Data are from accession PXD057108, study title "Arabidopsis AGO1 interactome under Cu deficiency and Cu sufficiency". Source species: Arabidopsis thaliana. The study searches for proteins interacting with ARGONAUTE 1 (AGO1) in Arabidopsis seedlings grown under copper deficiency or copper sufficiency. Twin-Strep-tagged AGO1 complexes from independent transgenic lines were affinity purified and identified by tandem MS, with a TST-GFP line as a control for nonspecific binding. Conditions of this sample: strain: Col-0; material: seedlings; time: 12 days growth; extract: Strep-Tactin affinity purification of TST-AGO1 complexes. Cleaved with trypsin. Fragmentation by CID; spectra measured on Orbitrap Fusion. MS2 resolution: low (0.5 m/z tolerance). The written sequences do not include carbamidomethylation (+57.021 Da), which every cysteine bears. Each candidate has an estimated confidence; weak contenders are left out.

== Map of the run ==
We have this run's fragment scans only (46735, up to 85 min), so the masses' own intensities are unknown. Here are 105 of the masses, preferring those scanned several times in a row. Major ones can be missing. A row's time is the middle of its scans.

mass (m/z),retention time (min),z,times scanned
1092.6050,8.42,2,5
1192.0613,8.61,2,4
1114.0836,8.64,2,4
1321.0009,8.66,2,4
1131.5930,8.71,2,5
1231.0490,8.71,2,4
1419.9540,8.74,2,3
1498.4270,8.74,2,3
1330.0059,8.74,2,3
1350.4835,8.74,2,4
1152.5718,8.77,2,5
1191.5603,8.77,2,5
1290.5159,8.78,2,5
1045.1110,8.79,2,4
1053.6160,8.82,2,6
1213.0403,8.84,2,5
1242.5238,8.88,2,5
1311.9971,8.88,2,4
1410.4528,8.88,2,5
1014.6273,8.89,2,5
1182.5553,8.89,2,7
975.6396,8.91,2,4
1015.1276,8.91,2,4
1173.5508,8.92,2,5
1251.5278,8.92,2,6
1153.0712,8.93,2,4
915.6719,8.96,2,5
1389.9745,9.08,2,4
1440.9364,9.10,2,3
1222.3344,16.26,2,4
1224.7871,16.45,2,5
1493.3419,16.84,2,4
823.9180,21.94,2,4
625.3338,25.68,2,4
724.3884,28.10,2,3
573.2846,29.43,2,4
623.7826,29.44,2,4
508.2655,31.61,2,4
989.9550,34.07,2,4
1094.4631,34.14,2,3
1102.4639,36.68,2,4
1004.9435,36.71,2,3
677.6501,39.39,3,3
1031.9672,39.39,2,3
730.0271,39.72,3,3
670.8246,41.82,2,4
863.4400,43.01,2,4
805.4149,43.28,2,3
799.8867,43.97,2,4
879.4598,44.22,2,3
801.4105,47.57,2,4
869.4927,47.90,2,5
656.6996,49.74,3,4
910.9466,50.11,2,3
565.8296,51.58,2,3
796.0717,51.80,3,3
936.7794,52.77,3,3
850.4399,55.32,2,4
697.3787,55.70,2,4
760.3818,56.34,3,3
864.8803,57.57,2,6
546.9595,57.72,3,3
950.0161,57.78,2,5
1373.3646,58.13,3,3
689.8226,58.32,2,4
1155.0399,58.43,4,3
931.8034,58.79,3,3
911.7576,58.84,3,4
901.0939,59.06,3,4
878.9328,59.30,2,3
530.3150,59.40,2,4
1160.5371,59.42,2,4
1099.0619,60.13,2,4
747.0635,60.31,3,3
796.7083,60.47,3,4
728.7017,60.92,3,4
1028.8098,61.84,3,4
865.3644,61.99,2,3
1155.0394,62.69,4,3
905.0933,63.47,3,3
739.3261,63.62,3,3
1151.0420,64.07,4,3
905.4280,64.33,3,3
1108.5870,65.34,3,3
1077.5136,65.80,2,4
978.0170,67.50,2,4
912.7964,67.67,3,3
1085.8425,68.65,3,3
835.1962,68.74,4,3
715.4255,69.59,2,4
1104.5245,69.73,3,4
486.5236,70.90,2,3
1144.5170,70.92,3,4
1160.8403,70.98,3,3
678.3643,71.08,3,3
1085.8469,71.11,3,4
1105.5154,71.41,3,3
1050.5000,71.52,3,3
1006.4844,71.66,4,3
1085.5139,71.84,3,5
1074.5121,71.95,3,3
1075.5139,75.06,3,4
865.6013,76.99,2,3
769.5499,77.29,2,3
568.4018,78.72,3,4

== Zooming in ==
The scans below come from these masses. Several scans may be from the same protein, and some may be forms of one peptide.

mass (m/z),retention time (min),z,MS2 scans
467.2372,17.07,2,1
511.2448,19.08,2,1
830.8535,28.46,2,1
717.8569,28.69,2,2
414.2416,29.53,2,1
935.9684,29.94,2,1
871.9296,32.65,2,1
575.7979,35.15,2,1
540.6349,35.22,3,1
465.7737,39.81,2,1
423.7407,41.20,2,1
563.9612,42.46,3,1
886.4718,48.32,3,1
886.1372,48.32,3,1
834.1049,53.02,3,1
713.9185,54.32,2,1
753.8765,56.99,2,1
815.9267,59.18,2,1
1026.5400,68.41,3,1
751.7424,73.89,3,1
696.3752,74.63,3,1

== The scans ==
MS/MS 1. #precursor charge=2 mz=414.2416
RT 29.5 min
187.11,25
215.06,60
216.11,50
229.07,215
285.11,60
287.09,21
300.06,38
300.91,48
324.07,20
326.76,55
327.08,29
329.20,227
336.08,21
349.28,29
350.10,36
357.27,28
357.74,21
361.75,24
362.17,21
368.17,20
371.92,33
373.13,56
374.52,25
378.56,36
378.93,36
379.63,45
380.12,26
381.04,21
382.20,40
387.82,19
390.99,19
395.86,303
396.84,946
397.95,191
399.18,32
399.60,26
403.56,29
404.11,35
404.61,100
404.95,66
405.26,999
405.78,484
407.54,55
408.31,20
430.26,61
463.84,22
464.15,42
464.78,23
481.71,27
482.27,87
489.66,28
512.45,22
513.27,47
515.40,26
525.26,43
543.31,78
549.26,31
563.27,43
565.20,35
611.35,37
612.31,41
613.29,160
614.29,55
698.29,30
Candidates, best first:
1. QGVLTPGR 0.35
2. none of these 0.65
Matched peaks: 329.20 is y3, 430.26 is y4, 543.31 is y5, 285.11 is b3, 215.06 is y2-NH3, 525.26 is y5-H2O, 482.27 is b5-NH3, 405.26 is precursor-H2O^2

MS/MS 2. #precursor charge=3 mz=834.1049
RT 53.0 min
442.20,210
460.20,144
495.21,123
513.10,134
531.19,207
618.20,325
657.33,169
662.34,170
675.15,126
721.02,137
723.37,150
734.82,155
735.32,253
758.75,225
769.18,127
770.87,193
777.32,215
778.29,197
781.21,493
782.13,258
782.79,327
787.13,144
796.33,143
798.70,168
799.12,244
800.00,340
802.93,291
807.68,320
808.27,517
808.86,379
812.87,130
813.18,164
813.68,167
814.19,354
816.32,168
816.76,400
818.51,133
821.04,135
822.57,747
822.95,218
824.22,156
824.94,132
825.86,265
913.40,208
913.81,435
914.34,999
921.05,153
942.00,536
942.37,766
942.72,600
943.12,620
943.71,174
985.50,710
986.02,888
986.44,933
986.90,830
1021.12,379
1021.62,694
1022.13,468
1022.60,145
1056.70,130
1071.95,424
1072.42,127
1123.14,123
Candidates, best first:
1. AADTTASGPLFQQRPYPSPGAVLR 0.90
Matched peaks: 796.33 is y8, 1056.70 is y10, 735.32 is y13^2, 808.27 is y14^2, 913.81 is y16^2, 942.37 is y17^2, 986.02 is y18^2, 1021.12 is y19^2, 1071.95 is y20^2, 460.20 is b5, 531.19 is b6, 618.20 is b7, 675.15 is b8, 1022.13 is b20^2, 657.33 is b8-H2O or y18^3

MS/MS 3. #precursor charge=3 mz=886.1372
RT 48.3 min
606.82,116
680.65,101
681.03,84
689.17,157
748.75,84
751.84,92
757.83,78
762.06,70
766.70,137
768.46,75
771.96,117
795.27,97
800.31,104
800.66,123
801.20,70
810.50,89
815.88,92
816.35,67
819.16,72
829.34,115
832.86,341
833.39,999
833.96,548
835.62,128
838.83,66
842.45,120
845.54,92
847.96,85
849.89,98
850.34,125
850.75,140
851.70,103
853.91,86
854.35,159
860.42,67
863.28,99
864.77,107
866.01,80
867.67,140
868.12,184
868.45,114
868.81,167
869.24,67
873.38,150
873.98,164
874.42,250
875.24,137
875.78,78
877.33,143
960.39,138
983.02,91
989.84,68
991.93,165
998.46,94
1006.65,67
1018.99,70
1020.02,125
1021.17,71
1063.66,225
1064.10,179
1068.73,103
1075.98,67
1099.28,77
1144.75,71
Against scan 2, this peptide measures about 156.10 Da heavier. Moved by the same mass, divided by the ion's charge: that scan's y17^2 to 1020.02 (y18^2 here), y18^2 to 1063.66 (y19^2 here), y19^2 to 1099.28 (y20^2 here).
Candidates, best first:
1. AADTTASGPLFQQRPYPSPGAVLRR 0.90
Matched peaks: 768.46 is y7, 1020.02 is y18^2, 1063.66 is y19^2, 1099.28 is y20^2

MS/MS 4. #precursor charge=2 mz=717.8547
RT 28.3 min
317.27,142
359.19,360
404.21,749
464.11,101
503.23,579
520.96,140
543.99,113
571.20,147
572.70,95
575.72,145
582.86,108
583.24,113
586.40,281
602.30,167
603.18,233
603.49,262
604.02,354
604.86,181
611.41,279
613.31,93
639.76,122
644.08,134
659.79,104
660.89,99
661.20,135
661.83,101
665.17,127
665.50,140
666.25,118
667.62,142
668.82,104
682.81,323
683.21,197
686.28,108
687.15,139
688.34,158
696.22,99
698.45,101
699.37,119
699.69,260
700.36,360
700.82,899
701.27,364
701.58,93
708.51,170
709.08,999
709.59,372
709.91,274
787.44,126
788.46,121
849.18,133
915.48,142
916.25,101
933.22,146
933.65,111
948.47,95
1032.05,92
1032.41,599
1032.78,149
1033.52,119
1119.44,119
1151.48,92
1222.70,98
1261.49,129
Candidates, best first:
1. NVANGDYDVKPSR 0.99
Matched peaks: 359.19 is y3, 586.40 is y5, 701.27 is y6, 575.72 is y10^2, 611.41 is y11^2, 571.20 is b6, 849.18 is b8, 948.47 is b9, 709.08 is precursor-H2O^2

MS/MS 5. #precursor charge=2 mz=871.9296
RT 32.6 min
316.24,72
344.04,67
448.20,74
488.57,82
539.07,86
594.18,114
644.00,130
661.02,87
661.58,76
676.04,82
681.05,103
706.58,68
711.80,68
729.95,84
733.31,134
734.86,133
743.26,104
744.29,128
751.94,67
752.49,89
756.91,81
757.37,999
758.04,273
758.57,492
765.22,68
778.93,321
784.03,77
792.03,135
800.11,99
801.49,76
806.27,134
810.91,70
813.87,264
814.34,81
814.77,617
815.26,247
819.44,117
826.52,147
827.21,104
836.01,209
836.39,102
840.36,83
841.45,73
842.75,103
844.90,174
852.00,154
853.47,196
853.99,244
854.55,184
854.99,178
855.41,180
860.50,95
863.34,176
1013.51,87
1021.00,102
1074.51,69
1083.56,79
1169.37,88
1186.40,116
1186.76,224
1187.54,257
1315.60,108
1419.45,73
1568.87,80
Candidates, best first:
1. GEIQEPNNKGEVCIR 0.90
Matched peaks: 448.20 is y3, 733.31 is y6, 488.57 is y8^2, 1186.76 is y10, 1315.60 is y11, 778.93 is y13^2, 1568.87 is b14, 539.07 is b5-H2O

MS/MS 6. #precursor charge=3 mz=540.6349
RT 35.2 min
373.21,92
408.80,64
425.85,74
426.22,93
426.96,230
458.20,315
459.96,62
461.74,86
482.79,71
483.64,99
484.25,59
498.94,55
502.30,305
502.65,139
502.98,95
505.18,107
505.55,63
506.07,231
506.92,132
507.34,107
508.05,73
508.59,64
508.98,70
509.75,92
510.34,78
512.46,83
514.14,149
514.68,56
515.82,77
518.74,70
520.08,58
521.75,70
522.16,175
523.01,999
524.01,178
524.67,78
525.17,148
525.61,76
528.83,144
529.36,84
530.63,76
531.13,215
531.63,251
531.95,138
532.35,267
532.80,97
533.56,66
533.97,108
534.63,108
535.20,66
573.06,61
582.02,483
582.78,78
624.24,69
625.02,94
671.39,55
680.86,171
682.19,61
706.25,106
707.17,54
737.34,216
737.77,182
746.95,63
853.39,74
Candidates, best first:
1. DRADPNALKEHLLK 0.99
Matched peaks: 373.21 is y3, 510.34 is y4, 582.02 is y10^2, 502.30 is y13^3, 458.20 is b4, 853.39 is b8, 680.86 is b12^2, 737.34 is b13^2

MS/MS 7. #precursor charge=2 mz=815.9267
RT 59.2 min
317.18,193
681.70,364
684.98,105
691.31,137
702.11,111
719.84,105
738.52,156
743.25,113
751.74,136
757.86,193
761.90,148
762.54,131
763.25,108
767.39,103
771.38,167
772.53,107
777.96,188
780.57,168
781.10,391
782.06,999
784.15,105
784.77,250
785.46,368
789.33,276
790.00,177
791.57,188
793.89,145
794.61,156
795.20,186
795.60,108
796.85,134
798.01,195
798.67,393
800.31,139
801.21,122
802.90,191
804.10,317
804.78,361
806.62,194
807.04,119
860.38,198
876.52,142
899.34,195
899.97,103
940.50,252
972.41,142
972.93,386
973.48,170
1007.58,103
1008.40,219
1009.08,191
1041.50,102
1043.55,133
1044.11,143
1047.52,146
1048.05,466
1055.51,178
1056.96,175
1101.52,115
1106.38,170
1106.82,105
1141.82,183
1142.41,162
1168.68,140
Candidates, best first:
1. YSLVLDPNLDAGTPR 0.60
2. none of these 0.40
Matched peaks: 940.50 is y9, 1055.51 is y10, 1168.68 is y11, 691.31 is b6, 807.04 is precursor-H2O^2

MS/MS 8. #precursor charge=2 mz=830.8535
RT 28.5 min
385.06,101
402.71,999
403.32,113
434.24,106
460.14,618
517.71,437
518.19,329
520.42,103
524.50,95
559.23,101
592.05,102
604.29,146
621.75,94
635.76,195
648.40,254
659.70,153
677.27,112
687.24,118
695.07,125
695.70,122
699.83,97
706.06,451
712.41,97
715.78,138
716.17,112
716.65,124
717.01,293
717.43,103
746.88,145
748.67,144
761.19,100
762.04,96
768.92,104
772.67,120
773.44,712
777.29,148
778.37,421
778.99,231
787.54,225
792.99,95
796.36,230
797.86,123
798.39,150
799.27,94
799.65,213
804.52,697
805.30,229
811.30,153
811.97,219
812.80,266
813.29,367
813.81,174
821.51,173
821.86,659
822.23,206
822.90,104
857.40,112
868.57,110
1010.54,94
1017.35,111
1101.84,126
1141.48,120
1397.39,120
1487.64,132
Candidates, best first:
1. SYGGFDDDQRGSNSR 0.99
Matched peaks: 520.42 is y5, 804.52 is y7, 402.71 is y7^2, 460.14 is y8^2, 517.71 is y9^2, 677.27 is y12^2, 706.06 is y13^2, 857.40 is b8, 1141.48 is b10, 778.37 is y14-H2O^2, 821.86 is precursor-H2O^2

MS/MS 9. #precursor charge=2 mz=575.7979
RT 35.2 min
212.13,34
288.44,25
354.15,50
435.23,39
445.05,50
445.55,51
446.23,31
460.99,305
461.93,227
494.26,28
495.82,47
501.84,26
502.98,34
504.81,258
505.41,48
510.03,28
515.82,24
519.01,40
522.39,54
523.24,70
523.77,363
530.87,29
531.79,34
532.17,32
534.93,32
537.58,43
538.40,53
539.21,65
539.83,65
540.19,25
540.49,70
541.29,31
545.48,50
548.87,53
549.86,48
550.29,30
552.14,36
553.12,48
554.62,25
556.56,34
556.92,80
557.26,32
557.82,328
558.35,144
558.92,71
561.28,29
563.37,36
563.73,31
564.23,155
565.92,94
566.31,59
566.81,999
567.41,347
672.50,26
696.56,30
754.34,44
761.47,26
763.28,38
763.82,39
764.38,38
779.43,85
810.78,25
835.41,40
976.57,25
Candidates, best first:
1. AATQSQEFLR 0.99
Matched peaks: 435.23 is y3, 564.23 is y4, 779.43 is y6, 504.81 is y8^2, 976.57 is b9, 761.47 is y6-H2O, 354.15 is b4-H2O, 566.81 is precursor-H2O^2

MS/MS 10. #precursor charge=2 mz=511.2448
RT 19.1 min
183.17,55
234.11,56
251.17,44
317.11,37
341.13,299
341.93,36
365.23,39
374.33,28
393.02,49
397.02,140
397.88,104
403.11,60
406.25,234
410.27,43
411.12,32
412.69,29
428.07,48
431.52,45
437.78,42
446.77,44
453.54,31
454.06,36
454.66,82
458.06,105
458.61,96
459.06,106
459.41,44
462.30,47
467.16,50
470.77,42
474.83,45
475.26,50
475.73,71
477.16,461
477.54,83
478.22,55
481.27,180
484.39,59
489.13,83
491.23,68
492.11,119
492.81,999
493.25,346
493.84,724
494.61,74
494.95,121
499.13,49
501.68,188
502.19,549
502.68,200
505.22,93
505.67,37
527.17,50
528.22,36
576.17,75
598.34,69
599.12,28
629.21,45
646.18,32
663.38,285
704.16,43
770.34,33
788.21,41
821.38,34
Candidates, best first:
1. EAGTSVAGDSK 0.99
Matched peaks: 234.11 is y2, 406.25 is y4, 477.16 is y5, 663.38 is y7, 821.38 is y9, 183.17 is b2-H2O, 341.13 is b4-H2O, 598.34 is b7-H2O, 770.34 is b9-H2O, 502.19 is precursor-H2O^2

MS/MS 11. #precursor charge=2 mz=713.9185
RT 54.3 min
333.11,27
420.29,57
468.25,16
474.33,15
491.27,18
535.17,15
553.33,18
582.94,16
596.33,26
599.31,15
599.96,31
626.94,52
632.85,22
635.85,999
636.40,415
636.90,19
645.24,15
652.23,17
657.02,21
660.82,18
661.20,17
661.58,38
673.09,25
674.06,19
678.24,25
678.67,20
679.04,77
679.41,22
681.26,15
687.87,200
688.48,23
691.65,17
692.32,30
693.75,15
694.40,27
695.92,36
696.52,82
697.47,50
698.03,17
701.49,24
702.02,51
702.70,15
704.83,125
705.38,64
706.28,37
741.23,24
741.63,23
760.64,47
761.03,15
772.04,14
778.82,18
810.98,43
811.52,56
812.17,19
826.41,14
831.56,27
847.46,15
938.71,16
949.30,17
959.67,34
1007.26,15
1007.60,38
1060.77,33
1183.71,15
Candidates, best first:
1. GVPLTQLNLASSVK 0.99
Matched peaks: 333.11 is y3, 420.29 is y4, 831.56 is y8, 959.67 is y9, 1060.77 is y10, 635.85 is y12^2, 596.33 is b6, 1007.60 is b10, 701.49 is y7-NH3, 692.32 is b7-NH3, 704.83 is precursor-H2O^2

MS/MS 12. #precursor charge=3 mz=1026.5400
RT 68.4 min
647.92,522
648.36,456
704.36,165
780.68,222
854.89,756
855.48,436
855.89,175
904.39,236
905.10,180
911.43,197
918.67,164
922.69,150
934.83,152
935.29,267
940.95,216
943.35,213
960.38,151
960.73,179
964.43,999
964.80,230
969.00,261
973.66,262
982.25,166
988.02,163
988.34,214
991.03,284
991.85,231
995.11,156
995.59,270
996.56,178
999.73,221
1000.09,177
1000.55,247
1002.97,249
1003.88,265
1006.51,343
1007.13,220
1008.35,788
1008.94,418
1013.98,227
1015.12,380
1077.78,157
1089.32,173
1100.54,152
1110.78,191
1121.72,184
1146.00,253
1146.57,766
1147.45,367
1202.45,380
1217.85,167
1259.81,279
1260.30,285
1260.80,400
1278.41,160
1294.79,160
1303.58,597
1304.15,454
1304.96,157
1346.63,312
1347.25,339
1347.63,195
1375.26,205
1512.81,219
Candidates, best first:
1. EGPTSSNLNLQQVSTILPQFKEGFGSVAK as its M+1 isotope 0.85
2. none of these 0.15
Matched peaks: 922.69 is y9, 1294.79 is y12, 647.92 is y12^2, 704.36 is y13^2, 854.89 is y16^2, 969.00 is y18^2, 1089.32 is y20^2, 1146.57 is y21^2, 1202.45 is y22^2, 1259.81 is y23^2, 1303.58 is y24^2, 1346.63 is y25^2, 964.43 is y27^3, 904.39 is y17^2 or y9-H2O, 995.59 is b19-H2O^2 or b10-H2O

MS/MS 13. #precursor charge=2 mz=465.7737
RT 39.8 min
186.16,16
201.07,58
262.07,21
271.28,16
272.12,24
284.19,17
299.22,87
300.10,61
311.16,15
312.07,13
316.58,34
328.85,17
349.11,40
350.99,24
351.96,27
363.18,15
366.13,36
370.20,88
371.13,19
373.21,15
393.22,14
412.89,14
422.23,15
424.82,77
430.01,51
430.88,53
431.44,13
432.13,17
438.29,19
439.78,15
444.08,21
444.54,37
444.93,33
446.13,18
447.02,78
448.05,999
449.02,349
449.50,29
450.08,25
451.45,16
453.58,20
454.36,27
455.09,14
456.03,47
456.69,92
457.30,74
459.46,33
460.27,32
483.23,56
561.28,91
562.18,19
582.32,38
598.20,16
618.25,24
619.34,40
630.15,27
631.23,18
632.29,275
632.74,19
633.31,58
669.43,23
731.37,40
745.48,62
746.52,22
Candidates, best first:
1. NALAIVSSR 0.99
Matched peaks: 262.07 is y2, 349.11 is y3, 448.05 is y4, 561.28 is y5, 632.29 is y6, 745.48 is y7, 299.22 is b3, 370.20 is b4, 483.23 is b5, 582.32 is b6, 669.43 is b7, 456.69 is precursor-H2O^2, 371.13 is b4 iso1, 449.02 is y4 iso1, 562.18 is y5 iso1, 746.52 is y7 iso1

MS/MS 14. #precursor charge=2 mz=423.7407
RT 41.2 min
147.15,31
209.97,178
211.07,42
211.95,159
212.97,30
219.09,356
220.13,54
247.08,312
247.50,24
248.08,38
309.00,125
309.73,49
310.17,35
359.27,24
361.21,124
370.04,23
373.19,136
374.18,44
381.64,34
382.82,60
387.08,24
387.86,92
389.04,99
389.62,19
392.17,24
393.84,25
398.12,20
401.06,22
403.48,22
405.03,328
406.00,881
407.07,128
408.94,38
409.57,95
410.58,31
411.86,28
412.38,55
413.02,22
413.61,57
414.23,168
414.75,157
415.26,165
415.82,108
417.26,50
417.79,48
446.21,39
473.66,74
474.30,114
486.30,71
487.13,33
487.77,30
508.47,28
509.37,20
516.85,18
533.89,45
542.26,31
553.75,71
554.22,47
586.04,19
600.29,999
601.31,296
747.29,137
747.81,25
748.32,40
Candidates, best first:
1. VFNLPEK 0.90
Matched peaks: 147.15 is y1, 373.19 is y3, 486.30 is y4, 600.29 is y5, 747.29 is y6, 247.08 is b2, 361.21 is b3, 474.30 is b4, 554.22 is b5-NH3, 219.09 is a2, 414.75 is precursor-H2O^2, 601.31 is y5 iso1

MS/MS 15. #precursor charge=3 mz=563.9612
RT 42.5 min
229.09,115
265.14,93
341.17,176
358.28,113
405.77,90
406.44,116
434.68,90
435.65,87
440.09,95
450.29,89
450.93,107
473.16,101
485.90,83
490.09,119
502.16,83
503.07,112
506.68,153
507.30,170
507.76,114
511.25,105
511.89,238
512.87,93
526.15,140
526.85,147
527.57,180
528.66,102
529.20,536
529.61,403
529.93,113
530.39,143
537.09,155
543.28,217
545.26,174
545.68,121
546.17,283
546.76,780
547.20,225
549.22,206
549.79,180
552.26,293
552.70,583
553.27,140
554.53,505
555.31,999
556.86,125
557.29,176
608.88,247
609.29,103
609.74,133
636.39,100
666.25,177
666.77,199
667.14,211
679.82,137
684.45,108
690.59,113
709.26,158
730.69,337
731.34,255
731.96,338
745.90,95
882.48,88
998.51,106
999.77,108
Candidates, best first:
1. NNEDYRSPAIPALTK as its M+1 isotope 0.45
2. ALRGGGEALTSVMSNAR 0.05
3. none of these 0.50
Matched peaks, taking the likeliest candidate: 529.20 is y5, 405.77 is y8^2, 527.57 is y10^2, 608.88 is y11^2, 730.69 is y13^2, 229.09 is b2, 358.28 is b3, 473.16 is b4, 636.39 is b5

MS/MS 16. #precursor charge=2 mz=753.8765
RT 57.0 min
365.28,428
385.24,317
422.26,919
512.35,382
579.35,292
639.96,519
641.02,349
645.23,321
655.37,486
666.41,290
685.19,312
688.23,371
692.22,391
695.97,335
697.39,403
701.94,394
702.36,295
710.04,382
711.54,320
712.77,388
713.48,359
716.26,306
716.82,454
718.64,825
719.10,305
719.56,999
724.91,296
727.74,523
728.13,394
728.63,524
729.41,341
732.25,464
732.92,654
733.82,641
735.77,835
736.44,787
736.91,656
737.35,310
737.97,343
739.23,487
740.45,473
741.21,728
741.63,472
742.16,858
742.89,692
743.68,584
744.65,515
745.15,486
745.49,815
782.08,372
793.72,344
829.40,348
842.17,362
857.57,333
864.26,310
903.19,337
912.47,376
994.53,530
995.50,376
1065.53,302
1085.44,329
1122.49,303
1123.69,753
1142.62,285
Candidates, best first:
1. (ac)-ATAVGGGSDVEVGFAK 0.90
Matched peaks: 365.28 is y3, 422.26 is y4, 864.26 is y8, 1065.53 is y11, 1122.49 is y12, 385.24 is b4, 1085.44 is b12, 1142.62 is b13, 745.15 is precursor-H2O^2

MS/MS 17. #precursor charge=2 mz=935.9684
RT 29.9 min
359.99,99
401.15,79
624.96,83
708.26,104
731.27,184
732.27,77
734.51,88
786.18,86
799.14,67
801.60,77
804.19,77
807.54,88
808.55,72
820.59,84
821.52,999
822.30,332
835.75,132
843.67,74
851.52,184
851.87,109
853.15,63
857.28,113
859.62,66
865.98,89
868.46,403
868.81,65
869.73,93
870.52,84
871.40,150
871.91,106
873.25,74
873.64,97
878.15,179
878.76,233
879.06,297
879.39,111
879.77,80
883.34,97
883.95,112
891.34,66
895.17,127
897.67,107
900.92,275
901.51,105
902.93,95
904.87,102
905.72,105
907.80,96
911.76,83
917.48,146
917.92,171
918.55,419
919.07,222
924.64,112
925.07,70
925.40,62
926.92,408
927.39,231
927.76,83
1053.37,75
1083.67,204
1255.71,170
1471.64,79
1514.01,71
Candidates, best first:
1. EAGTSVAGDSKHNTDILR 0.90
Matched peaks: 401.15 is y3, 731.27 is y6, 868.46 is y7, 1083.67 is y9, 1255.71 is y11, 807.54 is y15^2, 871.40 is y17^2, 851.52 is y7-NH3, 857.28 is b10-H2O, 926.92 is precursor-H2O^2, 732.27 is y6 iso1

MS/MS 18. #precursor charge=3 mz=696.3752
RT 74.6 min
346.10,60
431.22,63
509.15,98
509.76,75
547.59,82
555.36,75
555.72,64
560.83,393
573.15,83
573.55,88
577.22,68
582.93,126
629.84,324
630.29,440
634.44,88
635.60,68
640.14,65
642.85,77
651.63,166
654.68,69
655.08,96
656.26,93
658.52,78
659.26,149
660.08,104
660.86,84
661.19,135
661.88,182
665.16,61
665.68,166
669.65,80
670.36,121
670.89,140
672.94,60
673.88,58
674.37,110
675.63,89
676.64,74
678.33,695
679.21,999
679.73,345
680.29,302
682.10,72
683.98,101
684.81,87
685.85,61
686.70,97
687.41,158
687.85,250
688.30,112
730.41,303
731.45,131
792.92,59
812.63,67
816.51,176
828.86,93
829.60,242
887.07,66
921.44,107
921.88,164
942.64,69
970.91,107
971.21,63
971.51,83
Candidates, best first:
1. CVSLSEEIVQIVGELNAVK 0.90
Matched peaks: 431.22 is y4, 730.41 is y7, 829.60 is y8, 942.64 is y9, 509.15 is b9^2, 573.55 is b10^2, 630.29 is b11^2, 679.21 is b12^2, 828.86 is b15^2, 921.44 is b17^2, 970.91 is b18^2, 670.36 is b12-H2O^2, 731.45 is y7 iso1

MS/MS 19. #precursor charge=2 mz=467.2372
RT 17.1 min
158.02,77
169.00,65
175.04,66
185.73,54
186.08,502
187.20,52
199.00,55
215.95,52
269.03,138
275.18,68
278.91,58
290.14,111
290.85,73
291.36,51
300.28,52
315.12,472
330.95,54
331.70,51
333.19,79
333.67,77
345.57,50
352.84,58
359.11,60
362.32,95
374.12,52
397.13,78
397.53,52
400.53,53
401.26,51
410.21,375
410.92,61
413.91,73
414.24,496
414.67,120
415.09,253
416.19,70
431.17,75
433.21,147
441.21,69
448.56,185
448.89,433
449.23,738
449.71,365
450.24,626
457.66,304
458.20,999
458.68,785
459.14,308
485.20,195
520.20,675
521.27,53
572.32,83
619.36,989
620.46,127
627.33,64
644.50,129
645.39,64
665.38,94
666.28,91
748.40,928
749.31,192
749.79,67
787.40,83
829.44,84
Candidates, best first:
1. NAEVASSQK 0.99
Matched peaks: 275.18 is y2, 362.32 is y3, 449.23 is y4, 520.20 is y5, 619.36 is y6, 748.40 is y7, 410.21 is y8^2, 186.08 is b2, 315.12 is b3, 414.24 is b4, 485.20 is b5, 572.32 is b6, 787.40 is b8, 431.17 is y4-H2O, 169.00 is b2-NH3, 397.13 is b4-NH3, 158.02 is a2, 458.20 is precursor-H2O^2, 521.27 is y5 iso1, 620.46 is y6 iso1, 749.31 is y7 iso1

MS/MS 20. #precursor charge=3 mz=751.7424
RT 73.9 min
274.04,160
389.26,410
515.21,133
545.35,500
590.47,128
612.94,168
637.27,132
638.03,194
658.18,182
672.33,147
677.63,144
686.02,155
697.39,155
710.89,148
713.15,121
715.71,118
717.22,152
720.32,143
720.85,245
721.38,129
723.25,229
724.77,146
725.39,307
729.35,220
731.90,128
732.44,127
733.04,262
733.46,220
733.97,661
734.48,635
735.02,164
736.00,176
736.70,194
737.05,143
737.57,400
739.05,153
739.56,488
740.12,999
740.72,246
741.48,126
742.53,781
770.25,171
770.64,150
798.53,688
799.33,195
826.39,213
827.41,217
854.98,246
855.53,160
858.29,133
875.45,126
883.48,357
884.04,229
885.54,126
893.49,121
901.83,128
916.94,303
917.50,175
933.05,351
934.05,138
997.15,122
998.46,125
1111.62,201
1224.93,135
Candidates, best first:
1. VVGESQGIIDLLQNEIGVDVR 0.99
Matched peaks: 274.04 is y2, 389.26 is y3, 545.35 is y5, 686.02 is y12^2, 742.53 is y13^2, 827.41 is y15^2, 998.46 is b10, 1111.62 is b11, 612.94 is b12^2, 733.97 is b14^2, 798.53 is b15^2, 854.98 is b16^2, 933.05 is b18^2, 883.48 is b9 or b17^2

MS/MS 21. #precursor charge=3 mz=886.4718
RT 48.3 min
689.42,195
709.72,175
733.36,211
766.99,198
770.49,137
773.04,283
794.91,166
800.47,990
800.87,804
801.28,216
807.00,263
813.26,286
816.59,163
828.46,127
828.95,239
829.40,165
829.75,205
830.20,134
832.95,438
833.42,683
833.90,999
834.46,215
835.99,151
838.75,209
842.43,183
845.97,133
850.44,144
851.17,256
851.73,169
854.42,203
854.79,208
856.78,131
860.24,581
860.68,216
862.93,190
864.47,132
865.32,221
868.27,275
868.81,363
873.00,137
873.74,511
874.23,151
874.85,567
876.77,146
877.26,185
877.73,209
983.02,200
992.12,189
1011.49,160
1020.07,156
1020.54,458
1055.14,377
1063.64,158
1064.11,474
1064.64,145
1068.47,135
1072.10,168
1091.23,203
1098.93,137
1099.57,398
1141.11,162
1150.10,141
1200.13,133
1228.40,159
Candidates, best first:
1. AADTTASGPLFQQRPYPSPGAVLRR as its M+1 isotope 0.65
2. AADTTASGPLFQ(deam)QRPYPSPGAVLRR 0.10
3. AADTTASGPLFQQ(deam)RPYPSPGAVLRR 0.10
4. none of these 0.15
Matched peaks, taking the likeliest candidate: 813.26 is y14^2, 1020.54 is y18^2, 1063.64 is y19^2, 1099.57 is y20^2, 1200.13 is y22^2, 800.47 is y22^3

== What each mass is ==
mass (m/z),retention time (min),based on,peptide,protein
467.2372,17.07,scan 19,NAEVASSQK,Polyglutamine-binding protein 1 (Q67ZZ1)
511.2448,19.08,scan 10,EAGTSVAGDSK,Polyglutamine-binding protein 1 (Q67ZZ1)
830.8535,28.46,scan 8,SYGGFDDDQRGSNSR,EIF4B2
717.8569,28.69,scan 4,NVANGDYDVKPSR,SAC4
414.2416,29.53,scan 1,QGVLTPGR (only a guess),"RPS6A (or a close relative), if the peptide is right"
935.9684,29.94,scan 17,EAGTSVAGDSKHNTDILR,Polyglutamine-binding protein 1 (Q67ZZ1)
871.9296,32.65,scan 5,GEIQEPNNKGEVCIR,AAE3
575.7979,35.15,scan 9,AATQSQEFLR,SAC4 (or a close relative)
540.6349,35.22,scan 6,DRADPNALKEHLLK,Polyglutamine-binding protein 1 (Q67ZZ1)
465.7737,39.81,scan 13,NALAIVSSR,RCF3
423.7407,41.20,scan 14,VFNLPEK,Polyglutamine-binding protein 1 (Q67ZZ1)
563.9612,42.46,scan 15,NNEDYRSPAIPALTK as its M+1 isotope (only a guess),-
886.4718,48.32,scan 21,AADTTASGPLFQQRPYPSPGAVLRR as its M+1 isotope (uncertain),Polyglutamine-binding protein 1 (Q67ZZ1)
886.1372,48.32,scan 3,AADTTASGPLFQQRPYPSPGAVLRR,Polyglutamine-binding protein 1 (Q67ZZ1)
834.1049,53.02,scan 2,AADTTASGPLFQQRPYPSPGAVLR,Polyglutamine-binding protein 1 (Q67ZZ1)
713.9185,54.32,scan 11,GVPLTQLNLASSVK,AAE3
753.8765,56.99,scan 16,(ac)-ATAVGGGSDVEVGFAK,FHA2
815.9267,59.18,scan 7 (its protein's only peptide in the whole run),YSLVLDPNLDAGTPR (uncertain),"Signal transducer, putative (DUF3550/UPF0682) (F4J153), if the peptide is right (rests on one peptide)"
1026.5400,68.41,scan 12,EGPTSSNLNLQQVSTILPQFKEGFGSVAK as its M+1 isotope,RCF3
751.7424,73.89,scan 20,VVGESQGIIDLLQNEIGVDVR,RCF3
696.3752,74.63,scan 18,CVSLSEEIVQIVGELNAVK,RCF3

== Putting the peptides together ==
- Scans 2, 3, 6, 10, 14, 17, 19 and 21: 7 peptides of Polyglutamine-binding protein 1 (At2g41020, Q67ZZ1). These scans cover residues 57-88, 326-332 and 406-439 of its 463 residues.
- Scans 4 and 9: 2 peptides of Phosphoinositide phosphatase SAC4 (SAC4, Q7XZU1). These scans cover residues 468-480 and 568-577 of its 831 residues. 1 of the peptides could also come from a close relative.
- Scans 5 and 11: 2 peptides of Oxalate--CoA ligase (AAE3, Q9SMT7). These scans cover residues 179-192 and 352-366 of its 514 residues.
- Scans 12, 13, 18 and 20: 4 peptides of RNA-binding KH domain-containing protein RCF3 (RCF3, Q8W4B1). These scans cover residues 221-248, 339-359 and 524-552 of its 652 residues.